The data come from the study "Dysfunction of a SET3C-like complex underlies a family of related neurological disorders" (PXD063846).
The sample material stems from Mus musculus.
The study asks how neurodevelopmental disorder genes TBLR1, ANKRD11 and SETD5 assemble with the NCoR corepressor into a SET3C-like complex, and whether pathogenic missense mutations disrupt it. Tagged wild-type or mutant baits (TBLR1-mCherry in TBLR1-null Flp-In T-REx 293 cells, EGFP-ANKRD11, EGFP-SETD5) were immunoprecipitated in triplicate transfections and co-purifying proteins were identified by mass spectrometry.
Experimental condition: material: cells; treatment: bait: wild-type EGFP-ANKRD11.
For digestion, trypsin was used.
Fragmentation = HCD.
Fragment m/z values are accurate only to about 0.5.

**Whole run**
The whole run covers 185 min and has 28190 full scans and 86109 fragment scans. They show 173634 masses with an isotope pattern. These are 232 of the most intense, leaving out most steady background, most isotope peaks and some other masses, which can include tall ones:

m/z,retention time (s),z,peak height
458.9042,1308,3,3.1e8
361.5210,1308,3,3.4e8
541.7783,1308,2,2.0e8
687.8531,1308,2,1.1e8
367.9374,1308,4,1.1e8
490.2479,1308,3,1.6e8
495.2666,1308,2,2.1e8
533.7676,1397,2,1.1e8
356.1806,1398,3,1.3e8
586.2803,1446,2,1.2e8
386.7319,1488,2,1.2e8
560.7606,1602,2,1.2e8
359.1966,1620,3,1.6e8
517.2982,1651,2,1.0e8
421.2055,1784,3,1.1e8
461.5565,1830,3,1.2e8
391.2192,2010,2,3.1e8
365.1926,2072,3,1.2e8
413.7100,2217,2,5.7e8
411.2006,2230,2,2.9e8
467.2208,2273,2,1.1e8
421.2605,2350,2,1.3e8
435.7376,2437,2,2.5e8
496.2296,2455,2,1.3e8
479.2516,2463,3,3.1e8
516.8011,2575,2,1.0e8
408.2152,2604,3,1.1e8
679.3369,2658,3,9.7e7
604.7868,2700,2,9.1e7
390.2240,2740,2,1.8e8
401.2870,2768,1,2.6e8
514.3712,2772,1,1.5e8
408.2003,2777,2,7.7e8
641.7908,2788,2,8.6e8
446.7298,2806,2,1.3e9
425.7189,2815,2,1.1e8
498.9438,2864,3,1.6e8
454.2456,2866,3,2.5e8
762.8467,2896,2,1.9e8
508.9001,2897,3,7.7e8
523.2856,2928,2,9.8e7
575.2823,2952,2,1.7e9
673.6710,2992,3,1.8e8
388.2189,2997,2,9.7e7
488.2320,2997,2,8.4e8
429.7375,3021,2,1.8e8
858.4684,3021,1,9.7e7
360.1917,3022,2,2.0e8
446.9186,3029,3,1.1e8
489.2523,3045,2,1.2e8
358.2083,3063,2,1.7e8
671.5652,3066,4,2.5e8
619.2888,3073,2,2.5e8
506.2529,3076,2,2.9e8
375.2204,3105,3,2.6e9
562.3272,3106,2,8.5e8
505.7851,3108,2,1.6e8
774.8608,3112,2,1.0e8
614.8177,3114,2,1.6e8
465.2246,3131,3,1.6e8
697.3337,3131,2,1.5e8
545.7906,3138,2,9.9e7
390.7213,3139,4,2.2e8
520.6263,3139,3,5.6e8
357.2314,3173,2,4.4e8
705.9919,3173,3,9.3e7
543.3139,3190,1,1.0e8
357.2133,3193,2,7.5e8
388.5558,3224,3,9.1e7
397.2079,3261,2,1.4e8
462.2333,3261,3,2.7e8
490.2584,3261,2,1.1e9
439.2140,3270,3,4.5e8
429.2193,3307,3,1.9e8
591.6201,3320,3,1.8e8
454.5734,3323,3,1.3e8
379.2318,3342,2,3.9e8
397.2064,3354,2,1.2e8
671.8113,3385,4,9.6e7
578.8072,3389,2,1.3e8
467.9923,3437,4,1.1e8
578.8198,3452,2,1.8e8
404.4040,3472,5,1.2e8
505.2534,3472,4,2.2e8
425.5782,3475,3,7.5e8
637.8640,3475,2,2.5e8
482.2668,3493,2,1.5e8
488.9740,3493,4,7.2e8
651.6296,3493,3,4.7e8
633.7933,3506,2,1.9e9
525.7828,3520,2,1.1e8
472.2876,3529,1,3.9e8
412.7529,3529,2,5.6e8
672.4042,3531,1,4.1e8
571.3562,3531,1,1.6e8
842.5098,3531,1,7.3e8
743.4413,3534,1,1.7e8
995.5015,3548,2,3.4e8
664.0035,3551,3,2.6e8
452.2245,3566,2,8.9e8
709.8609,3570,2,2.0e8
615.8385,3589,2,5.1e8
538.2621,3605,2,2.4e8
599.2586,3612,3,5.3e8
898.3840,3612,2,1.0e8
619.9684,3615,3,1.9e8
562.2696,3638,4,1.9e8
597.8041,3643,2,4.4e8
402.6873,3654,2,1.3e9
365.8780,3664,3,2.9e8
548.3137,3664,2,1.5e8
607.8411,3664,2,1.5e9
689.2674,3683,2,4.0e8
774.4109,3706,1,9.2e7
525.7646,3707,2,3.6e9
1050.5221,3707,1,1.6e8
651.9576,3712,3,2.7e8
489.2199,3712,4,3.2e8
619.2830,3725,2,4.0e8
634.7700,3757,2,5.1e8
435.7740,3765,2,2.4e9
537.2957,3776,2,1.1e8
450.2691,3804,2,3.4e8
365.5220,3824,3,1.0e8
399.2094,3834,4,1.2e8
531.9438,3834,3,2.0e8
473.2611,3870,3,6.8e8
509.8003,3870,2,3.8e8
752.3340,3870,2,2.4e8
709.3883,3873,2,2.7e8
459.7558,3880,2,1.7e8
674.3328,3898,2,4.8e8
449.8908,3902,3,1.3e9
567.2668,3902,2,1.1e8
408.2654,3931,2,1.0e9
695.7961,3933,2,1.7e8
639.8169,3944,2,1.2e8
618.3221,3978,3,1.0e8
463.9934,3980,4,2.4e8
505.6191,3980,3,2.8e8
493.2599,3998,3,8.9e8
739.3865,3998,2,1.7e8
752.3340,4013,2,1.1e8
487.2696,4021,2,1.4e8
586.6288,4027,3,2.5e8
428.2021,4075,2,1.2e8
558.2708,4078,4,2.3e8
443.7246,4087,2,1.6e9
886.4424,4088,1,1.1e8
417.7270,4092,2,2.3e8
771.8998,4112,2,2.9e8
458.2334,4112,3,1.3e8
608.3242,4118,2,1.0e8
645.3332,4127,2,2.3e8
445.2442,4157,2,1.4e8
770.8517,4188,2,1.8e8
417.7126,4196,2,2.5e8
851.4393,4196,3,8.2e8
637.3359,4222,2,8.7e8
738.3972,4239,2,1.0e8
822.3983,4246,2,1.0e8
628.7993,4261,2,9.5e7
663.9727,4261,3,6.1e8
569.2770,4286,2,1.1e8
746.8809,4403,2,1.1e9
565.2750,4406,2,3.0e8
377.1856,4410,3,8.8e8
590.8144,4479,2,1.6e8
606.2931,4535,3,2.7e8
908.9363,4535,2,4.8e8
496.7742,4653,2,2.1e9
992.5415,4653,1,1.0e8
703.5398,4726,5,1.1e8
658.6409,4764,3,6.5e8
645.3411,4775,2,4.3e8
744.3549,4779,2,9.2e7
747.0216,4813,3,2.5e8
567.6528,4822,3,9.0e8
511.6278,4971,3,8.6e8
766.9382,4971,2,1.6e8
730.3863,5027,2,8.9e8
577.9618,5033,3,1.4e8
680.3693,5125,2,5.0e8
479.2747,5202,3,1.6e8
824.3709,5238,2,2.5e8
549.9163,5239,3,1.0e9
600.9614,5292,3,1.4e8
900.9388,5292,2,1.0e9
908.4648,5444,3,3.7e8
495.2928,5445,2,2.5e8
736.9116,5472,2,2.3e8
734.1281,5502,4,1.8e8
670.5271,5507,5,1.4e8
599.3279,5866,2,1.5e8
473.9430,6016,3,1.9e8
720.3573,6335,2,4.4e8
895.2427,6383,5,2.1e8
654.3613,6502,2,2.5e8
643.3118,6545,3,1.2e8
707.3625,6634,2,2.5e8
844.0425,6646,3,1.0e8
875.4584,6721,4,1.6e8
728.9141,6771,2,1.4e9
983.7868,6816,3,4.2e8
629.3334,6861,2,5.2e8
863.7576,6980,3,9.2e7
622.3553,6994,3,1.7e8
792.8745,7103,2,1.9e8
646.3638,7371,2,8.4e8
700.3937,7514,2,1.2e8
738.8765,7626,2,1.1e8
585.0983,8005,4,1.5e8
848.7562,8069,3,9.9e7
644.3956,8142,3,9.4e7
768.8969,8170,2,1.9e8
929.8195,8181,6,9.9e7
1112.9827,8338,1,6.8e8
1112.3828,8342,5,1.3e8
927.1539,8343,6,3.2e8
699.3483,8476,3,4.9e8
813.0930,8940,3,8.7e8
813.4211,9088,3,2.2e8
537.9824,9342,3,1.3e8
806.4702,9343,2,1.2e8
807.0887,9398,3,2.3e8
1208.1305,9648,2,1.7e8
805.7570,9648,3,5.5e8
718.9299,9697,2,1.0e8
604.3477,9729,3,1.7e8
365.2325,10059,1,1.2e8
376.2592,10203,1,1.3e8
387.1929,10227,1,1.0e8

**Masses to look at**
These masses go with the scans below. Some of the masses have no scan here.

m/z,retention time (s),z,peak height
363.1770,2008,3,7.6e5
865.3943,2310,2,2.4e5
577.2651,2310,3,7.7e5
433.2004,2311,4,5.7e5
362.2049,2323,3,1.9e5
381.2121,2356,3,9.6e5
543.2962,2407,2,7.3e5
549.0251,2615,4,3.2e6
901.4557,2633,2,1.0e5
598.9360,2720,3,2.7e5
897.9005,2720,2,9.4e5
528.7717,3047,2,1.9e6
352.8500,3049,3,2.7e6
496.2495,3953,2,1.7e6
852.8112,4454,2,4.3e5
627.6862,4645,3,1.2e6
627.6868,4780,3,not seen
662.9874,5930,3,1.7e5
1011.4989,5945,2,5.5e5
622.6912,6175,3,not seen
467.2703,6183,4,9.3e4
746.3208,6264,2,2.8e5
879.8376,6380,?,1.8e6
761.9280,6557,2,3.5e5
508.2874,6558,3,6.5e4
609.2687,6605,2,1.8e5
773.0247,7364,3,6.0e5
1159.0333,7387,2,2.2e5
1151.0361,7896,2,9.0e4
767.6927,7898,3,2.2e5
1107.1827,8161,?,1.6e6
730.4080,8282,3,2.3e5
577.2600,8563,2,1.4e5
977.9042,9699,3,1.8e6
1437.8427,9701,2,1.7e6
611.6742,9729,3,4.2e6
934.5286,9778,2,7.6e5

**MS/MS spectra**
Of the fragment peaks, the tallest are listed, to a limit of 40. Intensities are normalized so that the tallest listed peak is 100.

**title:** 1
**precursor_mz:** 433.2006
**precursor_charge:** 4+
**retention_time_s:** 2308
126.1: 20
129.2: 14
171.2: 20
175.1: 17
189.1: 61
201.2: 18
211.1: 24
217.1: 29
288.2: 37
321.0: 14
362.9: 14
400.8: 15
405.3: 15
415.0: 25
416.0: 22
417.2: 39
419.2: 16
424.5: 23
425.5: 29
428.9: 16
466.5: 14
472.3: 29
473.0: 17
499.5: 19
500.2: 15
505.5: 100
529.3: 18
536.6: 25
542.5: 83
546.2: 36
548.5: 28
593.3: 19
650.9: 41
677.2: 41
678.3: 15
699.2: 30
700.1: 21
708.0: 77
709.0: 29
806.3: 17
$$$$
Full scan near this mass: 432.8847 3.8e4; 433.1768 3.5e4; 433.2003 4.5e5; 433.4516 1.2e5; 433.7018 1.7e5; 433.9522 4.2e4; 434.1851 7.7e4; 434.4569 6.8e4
Annotated peaks:
m/z 175.1: y1 +R
m/z 288.2: y2 +I
m/z 417.2: y3 +E
m/z 546.2: y4 +E
m/z 677.2: y5 +M
m/z 806.3: y6 +E
m/z 593.3: y9^2+ +KNH
m/z 650.9: y10^2+ +D
m/z 708.0: y11^2+ +N
m/z 505.5: y12^3+ +V
m/z 548.5: y13^3+ +E
m/z 217.1: b2 +SE
m/z 189.1: a2
m/z 472.3: y7^2+ or y11^3+
m/z 529.3: y8^2+ or y4-NH3
m/z 428.9: precursor-H2O^4+
m/z 678.3: y5 M+1
Call: SEVNDKNHEMEEIR [99%]

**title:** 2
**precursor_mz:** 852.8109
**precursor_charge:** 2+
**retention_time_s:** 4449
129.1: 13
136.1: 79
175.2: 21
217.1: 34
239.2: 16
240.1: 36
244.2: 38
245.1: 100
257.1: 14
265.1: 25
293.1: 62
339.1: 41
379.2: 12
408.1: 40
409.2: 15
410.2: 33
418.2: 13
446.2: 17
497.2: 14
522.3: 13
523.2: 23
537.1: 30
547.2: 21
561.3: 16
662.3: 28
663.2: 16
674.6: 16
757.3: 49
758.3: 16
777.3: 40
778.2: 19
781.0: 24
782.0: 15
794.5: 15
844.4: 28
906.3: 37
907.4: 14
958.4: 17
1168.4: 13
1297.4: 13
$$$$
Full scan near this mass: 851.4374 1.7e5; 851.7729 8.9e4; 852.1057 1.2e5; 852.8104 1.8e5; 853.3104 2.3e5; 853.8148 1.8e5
Annotated peaks:
m/z 175.2: y1 +R
m/z 418.2: y3 +QD
m/z 547.2: y4 +E
m/z 662.3: y5 +D
m/z 777.3: y6 +D
m/z 906.3: y7 +E
m/z 1168.4: y9 +FD
m/z 1297.4: y10 +E
m/z 245.1: b2 +DE
m/z 408.1: b3 +Y
m/z 537.1: b4 +E
m/z 217.1: a2
m/z 136.1: imm Y
m/z 409.2: b3 M+1
m/z 778.2: y6 M+1
m/z 907.4: y7 M+1
Call: DEYEFDEDDEQDR [99%]

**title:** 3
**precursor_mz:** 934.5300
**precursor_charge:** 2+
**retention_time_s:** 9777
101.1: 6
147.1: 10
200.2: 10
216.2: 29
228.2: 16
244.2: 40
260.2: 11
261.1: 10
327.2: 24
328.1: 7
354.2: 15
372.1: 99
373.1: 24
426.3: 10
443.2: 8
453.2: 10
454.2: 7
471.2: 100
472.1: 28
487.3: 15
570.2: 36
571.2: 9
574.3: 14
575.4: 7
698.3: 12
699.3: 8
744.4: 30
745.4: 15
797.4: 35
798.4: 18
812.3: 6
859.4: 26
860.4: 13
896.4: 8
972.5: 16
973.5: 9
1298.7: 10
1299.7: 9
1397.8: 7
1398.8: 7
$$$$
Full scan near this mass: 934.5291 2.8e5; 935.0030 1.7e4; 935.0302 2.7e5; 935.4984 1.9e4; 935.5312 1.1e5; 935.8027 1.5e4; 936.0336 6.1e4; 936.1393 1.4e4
Annotated peaks:
m/z 147.1: y1 +K
m/z 260.2: y2 +L
m/z 487.3: y4 +NI
m/z 574.3: y5 +S
m/z 744.4: y7 +GL
m/z 859.4: y8 +D
m/z 972.5: y9 +L
m/z 1298.7: y12 +QVV
m/z 1397.8: y13 +V
m/z 244.2: b2 +(cam)-DA
m/z 372.1: b3 +Q
m/z 471.2: b4 +V
m/z 570.2: b5 +V
m/z 698.3: b6 +Q
m/z 797.4: b7 +V
m/z 896.4: b8 +V
m/z 354.2: b3-H2O
m/z 453.2: b4-H2O
m/z 216.2: a2
m/z 443.2: a4
m/z 472.1: b4 M+1
m/z 571.2: b5 M+1
m/z 575.4: y5 M+1
m/z 745.4: y7 M+1
m/z 798.4: b7 M+1
m/z 860.4: y8 M+1
m/z 973.5: y9 M+1
m/z 1299.7: y12 M+1
m/z 1398.8: y13 M+1
Call: (cam)-DAQVVQVVLDGLSNILK [70%]

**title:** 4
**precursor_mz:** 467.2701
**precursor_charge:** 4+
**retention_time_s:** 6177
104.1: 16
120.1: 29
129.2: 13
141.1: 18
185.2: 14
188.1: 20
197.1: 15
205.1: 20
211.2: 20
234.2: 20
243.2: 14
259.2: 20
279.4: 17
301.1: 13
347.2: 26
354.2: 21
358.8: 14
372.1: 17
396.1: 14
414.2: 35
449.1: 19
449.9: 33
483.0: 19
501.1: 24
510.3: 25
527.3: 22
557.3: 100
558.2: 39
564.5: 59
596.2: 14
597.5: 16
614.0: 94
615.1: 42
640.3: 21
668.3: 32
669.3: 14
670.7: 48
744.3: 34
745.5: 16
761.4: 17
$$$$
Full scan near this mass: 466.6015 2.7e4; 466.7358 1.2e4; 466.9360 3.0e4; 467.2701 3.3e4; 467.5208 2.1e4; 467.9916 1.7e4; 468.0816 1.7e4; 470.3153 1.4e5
Annotated peaks:
m/z 211.2: y3^2+ +FVR
m/z 761.4: y6 +LLN
m/z 449.9: y7^2+ +H
m/z 564.5: y9^2+ +ND
m/z 614.0: y10^2+ +V
m/z 670.7: y11^2+ +L
m/z 301.1: b2 +(cam)-KD
m/z 414.2: b3 +I
m/z 527.3: b4 +L
m/z 640.3: b5 +L
m/z 396.1: b3-H2O
m/z 510.3: b4-NH3
m/z 120.1: imm F
Call: (cam)-KDILLVNDHLLNFVR [45%] / K(cam)DILLVNDHLLNFVR [20%] / KD(cam)ILLVNDHLLNFVR [10%]
Same sequence; the site is what is uncertain.

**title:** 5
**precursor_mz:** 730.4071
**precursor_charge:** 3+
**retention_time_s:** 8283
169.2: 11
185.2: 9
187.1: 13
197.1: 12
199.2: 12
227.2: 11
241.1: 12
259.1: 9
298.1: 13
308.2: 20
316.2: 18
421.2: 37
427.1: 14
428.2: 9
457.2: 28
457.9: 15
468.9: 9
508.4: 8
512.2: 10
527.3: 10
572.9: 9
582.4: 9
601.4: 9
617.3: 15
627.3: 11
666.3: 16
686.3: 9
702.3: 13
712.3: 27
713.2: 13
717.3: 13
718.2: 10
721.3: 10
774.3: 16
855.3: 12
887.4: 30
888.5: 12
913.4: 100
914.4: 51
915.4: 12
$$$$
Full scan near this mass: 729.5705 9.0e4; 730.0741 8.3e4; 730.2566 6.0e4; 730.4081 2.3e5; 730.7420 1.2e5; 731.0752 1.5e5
Annotated peaks: -
Call: unknown

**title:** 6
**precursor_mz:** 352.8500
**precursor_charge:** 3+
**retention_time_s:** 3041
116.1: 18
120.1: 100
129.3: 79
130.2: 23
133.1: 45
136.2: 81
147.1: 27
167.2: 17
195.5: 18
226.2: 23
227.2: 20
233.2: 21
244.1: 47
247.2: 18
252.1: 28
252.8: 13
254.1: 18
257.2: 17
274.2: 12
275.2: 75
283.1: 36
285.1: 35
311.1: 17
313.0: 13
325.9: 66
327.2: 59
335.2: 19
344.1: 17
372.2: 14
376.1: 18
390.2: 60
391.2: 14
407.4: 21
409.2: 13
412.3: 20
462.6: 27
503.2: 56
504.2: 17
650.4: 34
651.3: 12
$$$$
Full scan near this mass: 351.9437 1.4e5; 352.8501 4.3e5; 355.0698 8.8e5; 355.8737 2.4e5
Annotated peaks:
m/z 147.1: y1 +K
m/z 275.2: y2 +K
m/z 390.2: y3 +D
m/z 503.2: y4 +L
m/z 252.1: y4^2+
m/z 650.4: y5 +F
m/z 325.9: y5^2+
m/z 407.4: y6^2+ +Y
m/z 244.1: b2 +DQ
m/z 257.2: y2-H2O
m/z 372.2: y3-H2O
m/z 120.1: imm F
m/z 136.2: imm Y
m/z 391.2: y3 M+1
m/z 504.2: y4 M+1
m/z 651.3: y5 M+1
Call: DQYFLDKK [99%]

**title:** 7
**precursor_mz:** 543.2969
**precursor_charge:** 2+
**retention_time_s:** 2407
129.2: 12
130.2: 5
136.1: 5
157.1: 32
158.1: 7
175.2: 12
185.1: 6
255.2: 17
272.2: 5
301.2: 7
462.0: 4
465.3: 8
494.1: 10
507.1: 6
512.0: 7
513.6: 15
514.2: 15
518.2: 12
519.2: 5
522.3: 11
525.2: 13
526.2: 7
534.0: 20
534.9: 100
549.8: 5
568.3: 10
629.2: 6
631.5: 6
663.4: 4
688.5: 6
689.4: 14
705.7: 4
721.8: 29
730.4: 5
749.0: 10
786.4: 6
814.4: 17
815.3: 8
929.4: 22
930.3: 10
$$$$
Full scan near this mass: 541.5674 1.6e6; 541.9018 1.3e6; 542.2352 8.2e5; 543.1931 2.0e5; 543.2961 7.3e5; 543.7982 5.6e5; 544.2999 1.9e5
Annotated peaks:
m/z 175.2: y1 +R
m/z 272.2: y2 +P
m/z 518.2: y4 +FV
m/z 929.4: y8
m/z 465.3: y8^2+
m/z 568.3: b5
m/z 814.4: b7 +FV
m/z 157.1: y1-H2O
m/z 255.2: y2-NH3
m/z 629.2: y5-H2O
m/z 129.2: a1
m/z 786.4: a7
m/z 534.0: precursor-H2O^2+
m/z 519.2: y4 M+1
m/z 815.3: b7 M+1
m/z 930.3: y8 M+1
Call: RPANQ(deam)FVPR [60%] / RPAN(deam)QFVPR [35%]
Same sequence; the site is what is uncertain.

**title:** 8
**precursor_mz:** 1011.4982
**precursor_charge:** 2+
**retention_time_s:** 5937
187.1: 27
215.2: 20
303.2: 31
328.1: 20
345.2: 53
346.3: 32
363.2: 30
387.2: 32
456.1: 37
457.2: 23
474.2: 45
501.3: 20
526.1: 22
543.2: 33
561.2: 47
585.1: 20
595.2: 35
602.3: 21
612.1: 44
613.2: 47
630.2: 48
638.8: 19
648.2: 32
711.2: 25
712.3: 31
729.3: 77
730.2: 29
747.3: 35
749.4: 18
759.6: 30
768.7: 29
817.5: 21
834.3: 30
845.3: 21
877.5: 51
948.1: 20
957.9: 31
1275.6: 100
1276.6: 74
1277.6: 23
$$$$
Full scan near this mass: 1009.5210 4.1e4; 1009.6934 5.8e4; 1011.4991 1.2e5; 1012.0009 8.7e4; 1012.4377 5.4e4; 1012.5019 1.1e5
Annotated peaks:
m/z 345.2: y3 +GIR
m/z 501.3: y5 +GV
m/z 602.3: y6 +T
m/z 749.4: y7 +F
m/z 877.5: y8 +Q
m/z 1275.6: y12
m/z 638.8: y12^2+
m/z 474.2: b5
m/z 561.2: b6 +S
m/z 648.2: b7 +S
m/z 747.3: b8 +V
m/z 328.1: b4-H2O
m/z 456.1: b5-H2O
m/z 543.2: b6-H2O
m/z 630.2: b7-H2O
m/z 729.3: b8-H2O
m/z 1276.6: y12 M+1
Call: (cam)-GSGSQSSVPSVDQFTGVGIR [75%]

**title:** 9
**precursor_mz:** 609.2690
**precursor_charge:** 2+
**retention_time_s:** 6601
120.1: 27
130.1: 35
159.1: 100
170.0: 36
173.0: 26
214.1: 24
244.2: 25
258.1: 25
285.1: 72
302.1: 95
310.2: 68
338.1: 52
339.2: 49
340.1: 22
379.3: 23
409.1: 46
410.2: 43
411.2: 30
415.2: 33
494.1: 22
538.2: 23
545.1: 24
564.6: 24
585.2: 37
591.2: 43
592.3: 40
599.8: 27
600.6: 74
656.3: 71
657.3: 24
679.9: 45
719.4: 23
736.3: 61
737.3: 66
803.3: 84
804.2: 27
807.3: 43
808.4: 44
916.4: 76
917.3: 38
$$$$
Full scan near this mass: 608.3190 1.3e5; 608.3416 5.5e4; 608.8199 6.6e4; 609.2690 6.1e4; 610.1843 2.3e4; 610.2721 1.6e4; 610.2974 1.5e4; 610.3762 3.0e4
Annotated peaks:
m/z 310.2: y2 +YK
m/z 585.2: y4 +C(cam)N(deam)
m/z 656.3: y5 +A
m/z 803.3: y6 +F
m/z 916.4: y7 +L
m/z 302.1: b2 +WD
m/z 415.2: b3 +L
m/z 600.6: precursor-H2O^2+
m/z 120.1: imm F
m/z 657.3: y5 M+1
m/z 804.2: y6 M+1
m/z 917.3: y7 M+1
Call: WDLFAC(cam)N(deam)YK [99%]

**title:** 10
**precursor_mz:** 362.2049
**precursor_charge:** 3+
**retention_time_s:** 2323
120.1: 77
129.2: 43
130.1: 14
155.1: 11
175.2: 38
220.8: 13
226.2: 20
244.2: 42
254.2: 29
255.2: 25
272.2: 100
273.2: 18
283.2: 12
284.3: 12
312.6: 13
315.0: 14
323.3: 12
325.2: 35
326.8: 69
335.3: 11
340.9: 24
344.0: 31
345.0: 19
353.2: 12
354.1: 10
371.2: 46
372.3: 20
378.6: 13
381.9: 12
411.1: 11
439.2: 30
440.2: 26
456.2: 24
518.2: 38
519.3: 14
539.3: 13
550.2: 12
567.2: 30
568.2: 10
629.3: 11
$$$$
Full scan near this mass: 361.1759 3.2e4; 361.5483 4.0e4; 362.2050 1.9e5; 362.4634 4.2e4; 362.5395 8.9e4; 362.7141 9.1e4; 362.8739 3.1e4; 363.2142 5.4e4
Annotated peaks:
m/z 175.2: y1 +R
m/z 272.2: y2 +P
m/z 371.2: y3 +V
m/z 518.2: y4 +F
m/z 254.2: b2 +RP
m/z 325.2: b3 +A
m/z 439.2: b4 +N
m/z 567.2: b5 +Q
m/z 284.3: b5^2+
m/z 353.2: y3-H2O
m/z 629.3: y5-NH3
m/z 129.2: a1
m/z 226.2: a2
m/z 120.1: imm F
m/z 519.3: y4 M+1
m/z 568.2: b5 M+1
Call: RPANQFVPR [99%]

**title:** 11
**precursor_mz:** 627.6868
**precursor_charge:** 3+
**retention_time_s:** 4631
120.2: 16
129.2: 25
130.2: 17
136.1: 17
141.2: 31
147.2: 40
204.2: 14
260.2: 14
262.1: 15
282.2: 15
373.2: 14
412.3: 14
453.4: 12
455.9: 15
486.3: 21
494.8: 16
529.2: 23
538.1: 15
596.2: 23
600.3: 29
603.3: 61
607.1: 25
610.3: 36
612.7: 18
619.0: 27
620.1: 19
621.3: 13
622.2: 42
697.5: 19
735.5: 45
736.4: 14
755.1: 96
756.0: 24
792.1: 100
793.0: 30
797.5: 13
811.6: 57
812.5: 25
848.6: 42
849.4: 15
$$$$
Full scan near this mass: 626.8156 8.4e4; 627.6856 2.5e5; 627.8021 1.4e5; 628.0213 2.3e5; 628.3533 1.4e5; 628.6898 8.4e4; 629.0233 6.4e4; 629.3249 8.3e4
Annotated peaks:
m/z 147.2: y1 +K
m/z 260.2: y2 +I
m/z 373.2: y3 +L
m/z 603.3: y5 +DD
m/z 455.9: y8^2+ +PPI
m/z 735.5: y13^2+
m/z 792.1: y14^2+ +L
m/z 848.6: y15^2+ +L
m/z 412.3: b3 +K(cam)LL
m/z 486.3: b8^2+
m/z 697.5: b12^2+
m/z 755.1: b13^2+ +D
m/z 811.6: b14^2+ +L
m/z 282.2: b2-NH3
Call: K(cam)LLSSDRNPPIDDLIK [55%] / (cam)-KLLSSDRNPPIDDLIK [35%]
Same sequence; the site is what is uncertain.

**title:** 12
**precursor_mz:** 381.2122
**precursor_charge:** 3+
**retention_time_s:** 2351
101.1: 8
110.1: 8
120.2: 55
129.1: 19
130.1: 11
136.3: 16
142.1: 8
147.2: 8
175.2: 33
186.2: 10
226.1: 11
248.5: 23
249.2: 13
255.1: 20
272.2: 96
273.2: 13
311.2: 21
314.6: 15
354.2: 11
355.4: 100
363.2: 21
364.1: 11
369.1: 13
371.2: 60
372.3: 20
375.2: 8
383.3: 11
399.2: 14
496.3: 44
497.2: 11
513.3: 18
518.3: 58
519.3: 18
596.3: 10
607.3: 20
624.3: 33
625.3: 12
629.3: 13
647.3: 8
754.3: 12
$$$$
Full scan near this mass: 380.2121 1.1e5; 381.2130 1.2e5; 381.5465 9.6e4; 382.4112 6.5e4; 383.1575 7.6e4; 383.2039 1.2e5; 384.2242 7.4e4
Against scan 10, this peptide measures about 57.02 Da heavier. Recurring here: that scan's y1, y2, y3 and y4. Shifted by that mass: scan 10's b2 to 311.2, b4 to 496.3, b5 to 624.3.
Annotated peaks:
m/z 175.2: y1 +R
m/z 272.2: y2 +P
m/z 371.2: y3 +V
m/z 518.3: y4 +F
m/z 311.2: b2 +(cam)-RP
m/z 496.3: b4 +AN
m/z 248.5: b4^2+
m/z 624.3: b5 +Q
m/z 255.1: y2-NH3
m/z 629.3: y5-NH3
m/z 186.2: a1 or y3^2+
m/z 354.2: a3 or y3-NH3
m/z 375.2: precursor-H2O^3+
m/z 120.2: imm F
m/z 372.3: y3 M+1
m/z 497.2: b4 M+1
m/z 519.3: y4 M+1
m/z 625.3: b5 M+1
Call: (cam)-RPANQFVPR [65%]

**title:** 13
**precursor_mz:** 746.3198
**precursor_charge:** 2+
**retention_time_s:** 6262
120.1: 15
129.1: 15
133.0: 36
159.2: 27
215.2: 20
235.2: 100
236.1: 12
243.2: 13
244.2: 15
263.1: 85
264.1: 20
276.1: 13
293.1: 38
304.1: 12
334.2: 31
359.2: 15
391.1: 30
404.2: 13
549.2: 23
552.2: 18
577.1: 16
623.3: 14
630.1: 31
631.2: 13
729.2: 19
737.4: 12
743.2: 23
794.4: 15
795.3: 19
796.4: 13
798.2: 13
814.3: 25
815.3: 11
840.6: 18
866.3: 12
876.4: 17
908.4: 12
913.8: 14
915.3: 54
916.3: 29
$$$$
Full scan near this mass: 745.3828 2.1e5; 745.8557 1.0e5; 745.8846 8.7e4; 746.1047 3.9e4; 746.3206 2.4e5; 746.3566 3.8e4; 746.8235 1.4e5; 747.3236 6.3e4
Annotated peaks:
m/z 133.0: y1 +N
m/z 293.1: y2 +C(cam)
m/z 630.1: y5 +HEA
m/z 743.2: y6 +L
m/z 814.3: y7 +A
m/z 915.3: y8 +T
m/z 263.1: b2 +DF
m/z 334.2: b3 +A
m/z 391.1: b4 +G
m/z 577.1: b5 +W
m/z 276.1: y2-NH3
m/z 235.2: a2
m/z 549.2: a5
m/z 737.4: precursor-H2O^2+
m/z 120.1: imm F
m/z 159.2: imm W
m/z 631.2: y5 M+1
m/z 815.3: y7 M+1
m/z 916.3: y8 M+1
Call: DFAGWTALHEAC(cam)N [99%]

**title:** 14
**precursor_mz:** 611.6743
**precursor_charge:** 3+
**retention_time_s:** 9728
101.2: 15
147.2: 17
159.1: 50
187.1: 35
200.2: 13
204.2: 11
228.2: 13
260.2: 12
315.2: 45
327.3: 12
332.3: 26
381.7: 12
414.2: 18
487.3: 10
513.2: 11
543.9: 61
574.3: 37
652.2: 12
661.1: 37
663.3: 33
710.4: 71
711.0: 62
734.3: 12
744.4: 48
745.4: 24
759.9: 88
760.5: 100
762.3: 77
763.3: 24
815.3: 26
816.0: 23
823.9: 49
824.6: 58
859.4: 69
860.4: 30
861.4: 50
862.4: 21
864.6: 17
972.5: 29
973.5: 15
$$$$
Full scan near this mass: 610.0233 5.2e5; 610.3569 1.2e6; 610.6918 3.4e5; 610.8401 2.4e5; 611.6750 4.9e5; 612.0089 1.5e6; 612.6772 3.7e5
Annotated peaks: -
Call: unidentified

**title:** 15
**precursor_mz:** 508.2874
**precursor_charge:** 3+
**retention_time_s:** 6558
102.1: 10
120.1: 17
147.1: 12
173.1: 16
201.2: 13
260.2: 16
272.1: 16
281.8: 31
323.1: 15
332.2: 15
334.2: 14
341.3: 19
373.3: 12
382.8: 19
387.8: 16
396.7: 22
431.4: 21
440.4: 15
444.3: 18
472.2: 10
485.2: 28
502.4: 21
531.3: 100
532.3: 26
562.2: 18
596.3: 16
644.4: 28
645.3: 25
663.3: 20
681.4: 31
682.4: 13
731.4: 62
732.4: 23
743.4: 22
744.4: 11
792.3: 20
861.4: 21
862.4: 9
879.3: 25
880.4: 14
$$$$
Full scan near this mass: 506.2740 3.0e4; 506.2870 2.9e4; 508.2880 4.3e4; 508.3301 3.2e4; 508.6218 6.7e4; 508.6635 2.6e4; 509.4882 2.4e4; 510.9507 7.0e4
Annotated peaks:
m/z 147.1: y1 +K
m/z 260.2: y2 +I
m/z 373.3: y3 +L
m/z 444.3: y4 +A
m/z 531.3: y5 +S
m/z 644.4: y6 +I
m/z 731.4: y7 +S
m/z 334.2: b3 +PVH
m/z 562.2: b5 +ID
m/z 281.8: b5^2+
m/z 663.3: b6 +T
m/z 332.2: b6^2+
m/z 792.3: b7 +E
m/z 396.7: b7^2+
m/z 879.3: b8 +S
m/z 440.4: b8^2+
m/z 387.8: b7-H2O^2+
m/z 861.4: b8-H2O
m/z 502.4: precursor-H2O^3+
m/z 532.3: y5 M+1
m/z 732.4: y7 M+1
m/z 862.4: b8-H2O M+1
m/z 880.4: b8 M+1
Call: PVHIDTESISALIK [99%]

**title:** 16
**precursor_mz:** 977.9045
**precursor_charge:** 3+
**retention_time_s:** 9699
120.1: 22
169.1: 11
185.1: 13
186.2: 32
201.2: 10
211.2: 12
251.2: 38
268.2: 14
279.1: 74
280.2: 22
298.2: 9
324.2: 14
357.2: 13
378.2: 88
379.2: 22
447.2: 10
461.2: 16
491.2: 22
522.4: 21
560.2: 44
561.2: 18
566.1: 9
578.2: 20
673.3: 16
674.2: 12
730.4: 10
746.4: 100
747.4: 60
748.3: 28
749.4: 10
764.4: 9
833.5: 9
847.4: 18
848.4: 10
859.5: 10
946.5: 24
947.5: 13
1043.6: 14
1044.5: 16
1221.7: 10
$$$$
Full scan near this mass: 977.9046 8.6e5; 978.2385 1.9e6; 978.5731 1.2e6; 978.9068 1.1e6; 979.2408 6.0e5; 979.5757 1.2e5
Annotated peaks:
m/z 746.4: y6
m/z 859.5: y7 +I
m/z 1043.6: y9 +PS
m/z 522.4: y9^2+
m/z 1221.7: y22^2+
m/z 279.1: b2 +DY
m/z 378.2: b3 +V
m/z 491.2: b4 +I
m/z 578.2: b5 +S
m/z 847.4: b8 +LGV
m/z 560.2: b5-H2O
m/z 673.3: b6-H2O
m/z 251.2: a2
m/z 566.1: y10^2+ or b10^2+
m/z 730.4: b7-H2O or y13-H2O^2+
m/z 946.5: b9 or y8
m/z 120.1: imm F
m/z 379.2: b3 M+1
m/z 561.2: b5-H2O M+1
m/z 747.4: y6 M+1
m/z 848.4: b8 M+1
Call: DYVISLGVVK(cam)PLLSFISPSIPITFLR [35%]

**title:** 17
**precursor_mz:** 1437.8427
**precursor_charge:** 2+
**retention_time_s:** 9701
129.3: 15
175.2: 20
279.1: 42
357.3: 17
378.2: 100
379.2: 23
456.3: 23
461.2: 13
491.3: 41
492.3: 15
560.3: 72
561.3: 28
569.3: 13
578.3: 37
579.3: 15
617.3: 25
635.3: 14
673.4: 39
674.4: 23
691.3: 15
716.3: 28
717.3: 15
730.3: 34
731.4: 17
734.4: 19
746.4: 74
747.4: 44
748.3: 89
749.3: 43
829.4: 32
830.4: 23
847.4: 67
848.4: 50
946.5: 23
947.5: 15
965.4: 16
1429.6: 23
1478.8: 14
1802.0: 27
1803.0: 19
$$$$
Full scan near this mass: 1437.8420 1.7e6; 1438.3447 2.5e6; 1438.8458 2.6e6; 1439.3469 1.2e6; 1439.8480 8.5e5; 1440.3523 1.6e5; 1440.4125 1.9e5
Annotated peaks:
m/z 175.2: y1 +R
m/z 746.4: y6
m/z 279.1: b2 +DY
m/z 378.2: b3 +V
m/z 491.3: b4 +I
m/z 578.3: b5 +S
m/z 691.3: b6 +L
m/z 748.3: b7 +G
m/z 847.4: b8 +V
m/z 560.3: b5-H2O
m/z 673.4: b6-H2O
m/z 730.3: b7-H2O
m/z 829.4: b8-H2O
m/z 946.5: b9 or y8
m/z 965.4: y17^2+ or b18^2+
m/z 1429.6: precursor-NH3^2+
m/z 379.2: b3 M+1
m/z 492.3: b4 M+1
m/z 561.3: b5-H2O M+1
m/z 579.3: b5 M+1
m/z 731.4: b7-H2O M+1
m/z 747.4: y6 M+1
m/z 749.3: b7 M+1
Call: DYVISLGVVKPLLSFISPSIPITFLR [90%]

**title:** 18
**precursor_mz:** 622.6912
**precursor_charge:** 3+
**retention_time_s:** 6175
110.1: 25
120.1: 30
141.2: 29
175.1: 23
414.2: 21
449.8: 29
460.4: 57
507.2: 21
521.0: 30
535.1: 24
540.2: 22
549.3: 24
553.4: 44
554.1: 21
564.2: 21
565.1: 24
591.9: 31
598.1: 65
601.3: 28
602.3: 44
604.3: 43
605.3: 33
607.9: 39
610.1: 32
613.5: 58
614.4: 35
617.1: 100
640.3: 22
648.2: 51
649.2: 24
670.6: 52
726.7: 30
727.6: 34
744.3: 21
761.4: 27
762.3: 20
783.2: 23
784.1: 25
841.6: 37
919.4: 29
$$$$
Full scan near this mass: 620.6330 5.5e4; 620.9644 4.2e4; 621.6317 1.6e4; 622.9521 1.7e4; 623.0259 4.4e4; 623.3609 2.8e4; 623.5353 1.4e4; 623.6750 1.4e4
Annotated peaks:
m/z 175.1: y1 +R
m/z 535.1: y4 +NFV
m/z 648.2: y5 +L
m/z 761.4: y6 +L
m/z 449.8: y7^2+ +H
m/z 507.2: y8^2+ +D
m/z 564.2: y9^2+ +N
m/z 670.6: y11^2+ +LV
m/z 726.7: y12^2+ +L
m/z 414.2: b3 +K(cam)DI
m/z 640.3: b5 +LL
m/z 553.4: b9^2+
m/z 610.1: b10^2+ +L
m/z 617.1: precursor-H2O^3+
m/z 110.1: imm H
m/z 120.1: imm F
m/z 649.2: y5 M+1
Call: K(cam)DILLVNDHLLNFVR [65%] / (cam)-KDILLVNDHLLNFVR [5%]
Same sequence; the site is what is uncertain.

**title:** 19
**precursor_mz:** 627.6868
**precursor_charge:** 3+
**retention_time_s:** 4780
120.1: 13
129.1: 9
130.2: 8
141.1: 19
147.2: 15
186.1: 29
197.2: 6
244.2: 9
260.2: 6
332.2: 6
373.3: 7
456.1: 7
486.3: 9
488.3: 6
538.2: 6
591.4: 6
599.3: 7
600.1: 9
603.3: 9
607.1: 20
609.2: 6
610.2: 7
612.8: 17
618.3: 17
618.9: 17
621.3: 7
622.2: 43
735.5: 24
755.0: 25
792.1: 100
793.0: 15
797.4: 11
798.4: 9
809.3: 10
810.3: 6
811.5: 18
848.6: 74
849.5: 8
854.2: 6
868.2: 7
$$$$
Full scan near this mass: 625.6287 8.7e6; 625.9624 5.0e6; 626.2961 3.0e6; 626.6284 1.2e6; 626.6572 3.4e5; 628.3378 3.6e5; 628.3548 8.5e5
Annotated peaks:
m/z 147.2: y1 +K
m/z 260.2: y2 +I
m/z 373.3: y3 +L
m/z 488.3: y4 +D
m/z 603.3: y5 +D
m/z 735.5: y13^2+
m/z 792.1: y14^2+ +L
m/z 848.6: y15^2+ +L
m/z 486.3: b8^2+
m/z 755.0: b13^2+
m/z 811.5: b14^2+ +L
m/z 868.2: b15^2+ +I
m/z 129.1: y1-H2O
Call: K(cam)LLSSDRNPPIDDLIK [65%] / (cam)-KLLSSDRNPPIDDLIK [25%]
Same sequence; the site is what is uncertain.

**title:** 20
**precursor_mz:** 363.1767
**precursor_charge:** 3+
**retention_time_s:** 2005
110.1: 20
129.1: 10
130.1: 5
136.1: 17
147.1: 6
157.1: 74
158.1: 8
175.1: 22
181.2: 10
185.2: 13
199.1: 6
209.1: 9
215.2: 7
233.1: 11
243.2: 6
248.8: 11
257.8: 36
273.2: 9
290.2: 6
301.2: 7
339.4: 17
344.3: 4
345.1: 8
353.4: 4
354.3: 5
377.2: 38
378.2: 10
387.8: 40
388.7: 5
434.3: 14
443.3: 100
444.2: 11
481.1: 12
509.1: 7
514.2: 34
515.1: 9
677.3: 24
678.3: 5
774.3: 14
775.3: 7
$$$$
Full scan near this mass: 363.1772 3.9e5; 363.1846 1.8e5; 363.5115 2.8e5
Annotated peaks:
m/z 175.1: y1 +R
m/z 290.2: y2 +D
m/z 377.2: y3 +S
m/z 514.2: y4 +H
m/z 257.8: y4^2+
m/z 677.3: y5 +Y
m/z 339.4: y5^2+
m/z 774.3: y6 +P
m/z 387.8: y6^2+
m/z 185.2: b2 +AI
m/z 273.2: y2-NH3
m/z 248.8: y4-H2O^2+
m/z 443.3: y7-H2O^2+
m/z 157.1: a2 or y1-H2O
m/z 110.1: imm H
m/z 136.1: imm Y
m/z 378.2: y3 M+1
m/z 515.1: y4 M+1
m/z 678.3: y5 M+1
m/z 775.3: y6 M+1
Call: AIEPYHSDR [99%]

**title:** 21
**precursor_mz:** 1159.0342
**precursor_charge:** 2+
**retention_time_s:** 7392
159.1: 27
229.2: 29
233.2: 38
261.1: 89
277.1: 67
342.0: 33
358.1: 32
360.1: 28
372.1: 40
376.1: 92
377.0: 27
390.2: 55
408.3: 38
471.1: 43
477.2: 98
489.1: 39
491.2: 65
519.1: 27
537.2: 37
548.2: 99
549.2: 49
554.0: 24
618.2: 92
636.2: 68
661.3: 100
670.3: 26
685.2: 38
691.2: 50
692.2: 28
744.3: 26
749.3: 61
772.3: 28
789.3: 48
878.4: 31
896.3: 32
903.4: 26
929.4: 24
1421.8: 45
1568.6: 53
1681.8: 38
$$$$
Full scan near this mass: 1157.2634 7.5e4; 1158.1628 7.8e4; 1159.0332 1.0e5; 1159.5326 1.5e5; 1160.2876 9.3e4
Annotated peaks:
m/z 376.1: y3 +TQK
m/z 477.2: y4 +T
m/z 548.2: y5 +A
m/z 661.3: y6 +L
m/z 789.3: y7 +Q
m/z 1421.8: y13
m/z 1568.6: y14 +F
m/z 1681.8: y15 +L
m/z 261.1: b2 +EM
m/z 360.1: b3 +V
m/z 489.1: b4 +E
m/z 636.2: b5 +M(ox)
m/z 749.3: b6 +L
m/z 896.3: b7 +F
m/z 358.1: y3-H2O
m/z 772.3: y7-NH3
m/z 342.0: b3-H2O
m/z 471.1: b4-H2O
m/z 618.2: b5-H2O
m/z 377.0: y3 M+1
Call: EMVEM(ox)LFSDDSDLQLATTQK [99%]

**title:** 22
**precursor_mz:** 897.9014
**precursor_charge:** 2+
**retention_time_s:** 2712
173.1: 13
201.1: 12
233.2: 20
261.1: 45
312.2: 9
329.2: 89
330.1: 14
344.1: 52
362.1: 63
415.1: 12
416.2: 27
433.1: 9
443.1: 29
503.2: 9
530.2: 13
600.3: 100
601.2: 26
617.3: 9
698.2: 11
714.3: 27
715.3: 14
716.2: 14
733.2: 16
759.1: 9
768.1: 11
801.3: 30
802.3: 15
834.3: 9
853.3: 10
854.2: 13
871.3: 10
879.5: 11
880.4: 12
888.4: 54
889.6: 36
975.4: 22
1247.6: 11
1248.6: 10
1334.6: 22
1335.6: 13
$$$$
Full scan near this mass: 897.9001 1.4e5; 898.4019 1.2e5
Annotated peaks:
m/z 329.2: y3 +PGR
m/z 416.2: y4 +S
m/z 503.2: y5 +S
m/z 600.3: y6 +P
m/z 714.3: y7 +N
m/z 801.3: y8 +S
m/z 888.4: y9 +S
m/z 975.4: y10 +S
m/z 1247.6: y13 +NAS
m/z 1334.6: y14 +S
m/z 768.1: y16^2+ +TV
m/z 261.1: b2 +ME
m/z 362.1: b3 +T
m/z 733.2: b7
m/z 312.2: y3-NH3
m/z 871.3: y9-NH3
m/z 344.1: b3-H2O
m/z 443.1: b4-H2O
m/z 530.2: b5-H2O
m/z 233.2: a2
m/z 433.1: a4
m/z 601.2: y6 M+1
m/z 1248.6: y13 M+1
m/z 1335.6: y14 M+1
Call: METVSNASSSSNPSSPGR [99%]

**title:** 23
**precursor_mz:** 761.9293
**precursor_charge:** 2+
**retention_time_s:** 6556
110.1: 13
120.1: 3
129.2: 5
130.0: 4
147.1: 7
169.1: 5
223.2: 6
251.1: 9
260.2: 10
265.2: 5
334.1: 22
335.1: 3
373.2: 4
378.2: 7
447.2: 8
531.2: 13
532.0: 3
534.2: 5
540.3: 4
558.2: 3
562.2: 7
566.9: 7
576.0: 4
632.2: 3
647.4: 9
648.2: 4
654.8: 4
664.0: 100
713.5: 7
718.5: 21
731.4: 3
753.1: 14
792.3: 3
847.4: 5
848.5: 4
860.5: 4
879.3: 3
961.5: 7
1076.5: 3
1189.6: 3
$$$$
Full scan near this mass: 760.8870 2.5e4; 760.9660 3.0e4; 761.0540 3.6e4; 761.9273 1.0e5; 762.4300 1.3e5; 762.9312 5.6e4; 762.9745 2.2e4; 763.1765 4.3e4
Same neutral mass as scan 15, at another charge and at about the same time. Shared peaks include that scan's b5, b7, b8, y1, y2, y3, y5 and y7.
Annotated peaks:
m/z 147.1: y1 +K
m/z 260.2: y2 +I
m/z 373.2: y3 +L
m/z 531.2: y5 +SA
m/z 731.4: y7 +SI
m/z 860.5: y8 +E
m/z 961.5: y9 +T
m/z 1076.5: y10 +D
m/z 1189.6: y11 +I
m/z 664.0: y12^2+ +H
m/z 334.1: b3 +PVH
m/z 447.2: b4 +I
m/z 562.2: b5 +D
m/z 792.3: b7 +TE
m/z 879.3: b8 +S
m/z 540.3: b10^2+ +IS
m/z 129.2: y1-H2O
m/z 654.8: y12-H2O^2+
m/z 169.1: a2
m/z 534.2: a5
m/z 753.1: precursor-H2O^2+
m/z 110.1: imm H
Call: PVHIDTESISALIK [99%]

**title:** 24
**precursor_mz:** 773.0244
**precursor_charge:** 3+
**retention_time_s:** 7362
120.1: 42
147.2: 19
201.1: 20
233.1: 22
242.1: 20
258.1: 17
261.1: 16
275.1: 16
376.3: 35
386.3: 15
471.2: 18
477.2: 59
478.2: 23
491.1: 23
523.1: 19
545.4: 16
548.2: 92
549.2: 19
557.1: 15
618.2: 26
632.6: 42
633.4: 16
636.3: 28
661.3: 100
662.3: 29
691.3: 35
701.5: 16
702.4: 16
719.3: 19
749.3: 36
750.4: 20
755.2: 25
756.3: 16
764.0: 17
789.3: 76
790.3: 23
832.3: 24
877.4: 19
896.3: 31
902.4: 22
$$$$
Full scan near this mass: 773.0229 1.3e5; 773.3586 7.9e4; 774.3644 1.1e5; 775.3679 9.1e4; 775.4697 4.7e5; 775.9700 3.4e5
The same neutral mass as scan 21, in a different charge state and at about the same time. Shared peaks include scan 21's b5, b6, b7, y3, y4, y5, y6 and y7.
Annotated peaks:
m/z 147.2: y1 +K
m/z 275.1: y2 +Q
m/z 376.3: y3 +T
m/z 477.2: y4 +T
m/z 548.2: y5 +A
m/z 661.3: y6 +L
m/z 789.3: y7 +Q
m/z 902.4: y8 +L
m/z 261.1: b2 +EM
m/z 636.3: b5 +VEM(ox)
m/z 749.3: b6 +L
m/z 896.3: b7 +F
m/z 258.1: y2-NH3
m/z 702.4: y13-H2O^2+
m/z 832.3: y15-H2O^2+
m/z 471.2: b4-H2O
m/z 618.2: b5-H2O
m/z 120.1: imm F
m/z 478.2: y4 M+1
m/z 549.2: y5 M+1
m/z 662.3: y6 M+1
m/z 750.4: b6 M+1
m/z 790.3: y7 M+1
Call: EMVEM(ox)LFSDDSDLQLATTQK [98%]

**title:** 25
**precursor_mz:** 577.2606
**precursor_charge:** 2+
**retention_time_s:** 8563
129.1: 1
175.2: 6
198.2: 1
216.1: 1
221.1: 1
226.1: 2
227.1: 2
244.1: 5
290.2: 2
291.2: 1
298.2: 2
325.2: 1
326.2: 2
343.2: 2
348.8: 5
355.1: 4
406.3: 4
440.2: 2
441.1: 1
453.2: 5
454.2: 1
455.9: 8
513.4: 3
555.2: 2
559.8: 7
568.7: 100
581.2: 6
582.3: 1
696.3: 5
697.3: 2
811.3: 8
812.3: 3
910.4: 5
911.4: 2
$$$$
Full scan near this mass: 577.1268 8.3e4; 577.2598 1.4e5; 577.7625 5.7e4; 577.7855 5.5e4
Annotated peaks:
m/z 175.2: y1 +R
m/z 290.2: y2 +D
m/z 453.2: y3 +Y
m/z 581.2: y4 +K
m/z 696.3: y5 +D
m/z 348.8: y5^2+
m/z 811.3: y6 +D
m/z 406.3: y6^2+
m/z 910.4: y7 +V
m/z 455.9: y7^2+
m/z 513.4: y8^2+ +D
m/z 244.1: b2 +QD
m/z 226.1: b2-H2O
m/z 326.2: b3-NH3
m/z 440.2: b4-H2O
m/z 568.7: precursor-H2O^2+
m/z 454.2: y3 M+1
m/z 582.3: y4 M+1
m/z 697.3: y5 M+1
m/z 812.3: y6 M+1
m/z 911.4: y7 M+1
Call: QDVDDKYDR [99%]

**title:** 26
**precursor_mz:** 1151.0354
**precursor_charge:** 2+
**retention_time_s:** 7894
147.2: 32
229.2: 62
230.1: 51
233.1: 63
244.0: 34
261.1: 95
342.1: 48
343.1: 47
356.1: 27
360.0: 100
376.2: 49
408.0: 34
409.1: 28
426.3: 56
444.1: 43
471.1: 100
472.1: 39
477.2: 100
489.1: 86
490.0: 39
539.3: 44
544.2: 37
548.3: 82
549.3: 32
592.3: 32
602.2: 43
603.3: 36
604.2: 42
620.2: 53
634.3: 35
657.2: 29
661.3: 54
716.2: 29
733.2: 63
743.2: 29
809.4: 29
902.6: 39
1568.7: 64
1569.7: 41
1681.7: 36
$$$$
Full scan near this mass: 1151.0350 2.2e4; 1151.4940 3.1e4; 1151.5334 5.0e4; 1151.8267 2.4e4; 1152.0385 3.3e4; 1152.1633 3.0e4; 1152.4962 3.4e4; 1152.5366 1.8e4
Relative to scan 24, the neutral mass is about 16.00 Da lighter. Recurring here: scan 24's b2, y1, y3, y4, y5, y6 and y8. Shifted by that mass: scan 24's b5 to 620.2, b6 to 733.2.
Annotated peaks:
m/z 147.2: y1 +K
m/z 376.2: y3 +TQ
m/z 477.2: y4 +T
m/z 548.3: y5 +A
m/z 661.3: y6 +L
m/z 902.6: y8 +LQ
m/z 1568.7: y14
m/z 1681.7: y15 +L
m/z 261.1: b2 +EM
m/z 360.0: b3 +V
m/z 489.1: b4 +E
m/z 620.2: b5 +M
m/z 733.2: b6 +L
m/z 342.1: b3-H2O
m/z 471.1: b4-H2O
m/z 602.2: b5-H2O
m/z 716.2: b6-NH3
m/z 233.1: a2
m/z 472.1: b4-H2O M+1
m/z 549.3: y5 M+1
m/z 1569.7: y14 M+1
Call: EMVEMLFSDDSDLQLATTQK [99%]

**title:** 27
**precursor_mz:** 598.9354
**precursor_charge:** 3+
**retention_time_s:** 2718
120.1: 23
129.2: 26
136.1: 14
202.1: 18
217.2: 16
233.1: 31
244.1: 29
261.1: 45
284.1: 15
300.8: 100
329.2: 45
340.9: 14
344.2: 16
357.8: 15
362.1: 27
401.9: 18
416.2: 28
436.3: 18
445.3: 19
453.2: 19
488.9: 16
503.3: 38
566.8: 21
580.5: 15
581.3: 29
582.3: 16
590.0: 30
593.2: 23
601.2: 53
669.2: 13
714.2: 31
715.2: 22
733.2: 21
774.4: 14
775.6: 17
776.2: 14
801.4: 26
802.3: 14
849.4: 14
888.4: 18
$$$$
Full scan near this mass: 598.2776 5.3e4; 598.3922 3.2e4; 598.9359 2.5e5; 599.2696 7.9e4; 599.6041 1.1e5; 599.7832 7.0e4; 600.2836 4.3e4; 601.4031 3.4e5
The same neutral mass as scan 22, at another charge and at about the same time. Recurring here: that scan's b3, b7, y3, y4, y5, y7, y8 and y9.
Annotated peaks:
m/z 329.2: y3 +PGR
m/z 416.2: y4 +S
m/z 503.3: y5 +S
m/z 300.8: y6^2+ +P
m/z 714.2: y7 +N
m/z 357.8: y7^2+
m/z 801.4: y8 +S
m/z 888.4: y9 +S
m/z 261.1: b2 +ME
m/z 362.1: b3 +T
m/z 733.2: b7
m/z 344.2: b3-H2O
m/z 233.1: a2
m/z 593.2: precursor-H2O^3+
Call: METVSNASSSSNPSSPGR [99%]

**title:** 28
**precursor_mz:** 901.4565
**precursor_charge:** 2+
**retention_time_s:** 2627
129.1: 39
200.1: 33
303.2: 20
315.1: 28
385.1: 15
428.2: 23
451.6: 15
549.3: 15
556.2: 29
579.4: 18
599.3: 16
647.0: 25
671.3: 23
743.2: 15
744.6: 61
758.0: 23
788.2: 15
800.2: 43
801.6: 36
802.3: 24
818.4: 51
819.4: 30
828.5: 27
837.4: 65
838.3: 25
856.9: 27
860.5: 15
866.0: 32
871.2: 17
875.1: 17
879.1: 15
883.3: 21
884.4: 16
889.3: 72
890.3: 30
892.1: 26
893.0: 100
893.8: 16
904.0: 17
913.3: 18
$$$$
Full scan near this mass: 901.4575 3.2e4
Annotated peaks:
m/z 303.2: y2 +RK
m/z 818.4: y7
m/z 889.3: y8 +A
m/z 744.6: y13^2+
m/z 866.0: y15^2+ +KD
m/z 200.1: b2 +AK
m/z 315.1: b3 +D
m/z 428.2: b4 +L
m/z 556.2: b5 +Q
m/z 671.3: b6 +D
m/z 800.2: b7 +E
m/z 913.3: b8 +L
m/z 828.5: b15^2+
m/z 129.1: y1-H2O
m/z 819.4: y7 M+1
m/z 890.3: y8 M+1
Call: AKDLQDELAGNSEQRK [99%]

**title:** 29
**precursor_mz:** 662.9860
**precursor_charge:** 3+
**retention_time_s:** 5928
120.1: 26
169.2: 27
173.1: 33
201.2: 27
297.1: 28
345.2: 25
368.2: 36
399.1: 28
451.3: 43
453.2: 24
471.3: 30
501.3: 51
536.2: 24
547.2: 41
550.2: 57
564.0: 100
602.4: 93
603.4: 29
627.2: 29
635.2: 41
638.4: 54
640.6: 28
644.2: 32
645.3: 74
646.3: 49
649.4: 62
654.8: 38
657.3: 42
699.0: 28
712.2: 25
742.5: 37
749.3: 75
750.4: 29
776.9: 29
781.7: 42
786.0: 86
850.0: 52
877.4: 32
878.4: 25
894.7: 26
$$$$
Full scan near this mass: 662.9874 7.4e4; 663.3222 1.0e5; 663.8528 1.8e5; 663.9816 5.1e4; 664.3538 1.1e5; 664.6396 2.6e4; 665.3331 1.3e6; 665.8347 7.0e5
Annotated peaks:
m/z 345.2: y3 +GIR
m/z 173.1: y3^2+
m/z 501.3: y5 +GV
m/z 602.4: y6 +T
m/z 749.3: y7 +F
m/z 877.4: y8 +Q
m/z 649.4: y12^2+
m/z 699.0: y13^2+ +V
m/z 742.5: y14^2+ +S
m/z 786.0: y15^2+ +S
m/z 850.0: y16^2+ +Q
m/z 776.9: y15-H2O^2+
m/z 399.1: b5-H2O
m/z 120.1: imm F
m/z 603.4: y6 M+1
m/z 750.4: y7 M+1
Call: GSGSQSSVPSVDQFTGVGIR with a sodium ion in place of a proton (+21.982 Da); the site is not settled [90%]

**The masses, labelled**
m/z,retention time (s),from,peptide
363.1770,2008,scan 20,AIEPYHSDR
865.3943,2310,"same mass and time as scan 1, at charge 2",SEVNDKNHEMEEIR
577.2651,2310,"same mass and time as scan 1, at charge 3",SEVNDKNHEMEEIR
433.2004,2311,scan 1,SEVNDKNHEMEEIR
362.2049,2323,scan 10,RPANQFVPR
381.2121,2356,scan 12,(cam)-RPANQFVPR (uncertain)
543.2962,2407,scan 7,RPANQ(deam)FVPR (site uncertain)
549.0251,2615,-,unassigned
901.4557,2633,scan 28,AKDLQDELAGNSEQRK
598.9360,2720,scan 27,METVSNASSSSNPSSPGR
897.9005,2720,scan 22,METVSNASSSSNPSSPGR
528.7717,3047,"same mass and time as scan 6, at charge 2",DQYFLDKK
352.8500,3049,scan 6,DQYFLDKK
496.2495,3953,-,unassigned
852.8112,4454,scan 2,DEYEFDEDDEQDR
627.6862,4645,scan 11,K(cam)LLSSDRNPPIDDLIK (site uncertain)
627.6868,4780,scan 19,K(cam)LLSSDRNPPIDDLIK (site uncertain)
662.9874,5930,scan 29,GSGSQSSVPSVDQFTGVGIR with a sodium ion in place of a proton (+21.982 Da) (unlocalised)
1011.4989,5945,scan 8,(cam)-GSGSQSSVPSVDQFTGVGIR (uncertain)
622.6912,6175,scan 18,K(cam)DILLVNDHLLNFVR (uncertain)
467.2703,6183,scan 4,(cam)-KDILLVNDHLLNFVR (only a guess)
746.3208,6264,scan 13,DFAGWTALHEAC(cam)N
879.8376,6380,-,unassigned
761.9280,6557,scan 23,PVHIDTESISALIK
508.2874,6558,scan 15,PVHIDTESISALIK
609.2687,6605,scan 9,WDLFAC(cam)N(deam)YK
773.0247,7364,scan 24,EMVEM(ox)LFSDDSDLQLATTQK
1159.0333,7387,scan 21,EMVEM(ox)LFSDDSDLQLATTQK
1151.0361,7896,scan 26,EMVEMLFSDDSDLQLATTQK
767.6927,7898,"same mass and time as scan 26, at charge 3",EMVEMLFSDDSDLQLATTQK
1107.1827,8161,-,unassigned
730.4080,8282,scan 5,unassigned
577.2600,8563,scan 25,QDVDDKYDR
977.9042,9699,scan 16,DYVISLGVVK(cam)PLLSFISPSIPITFLR (only a guess)
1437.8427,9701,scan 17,DYVISLGVVKPLLSFISPSIPITFLR
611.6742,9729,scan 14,unassigned
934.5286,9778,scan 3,(cam)-DAQVVQVVLDGLSNILK (uncertain)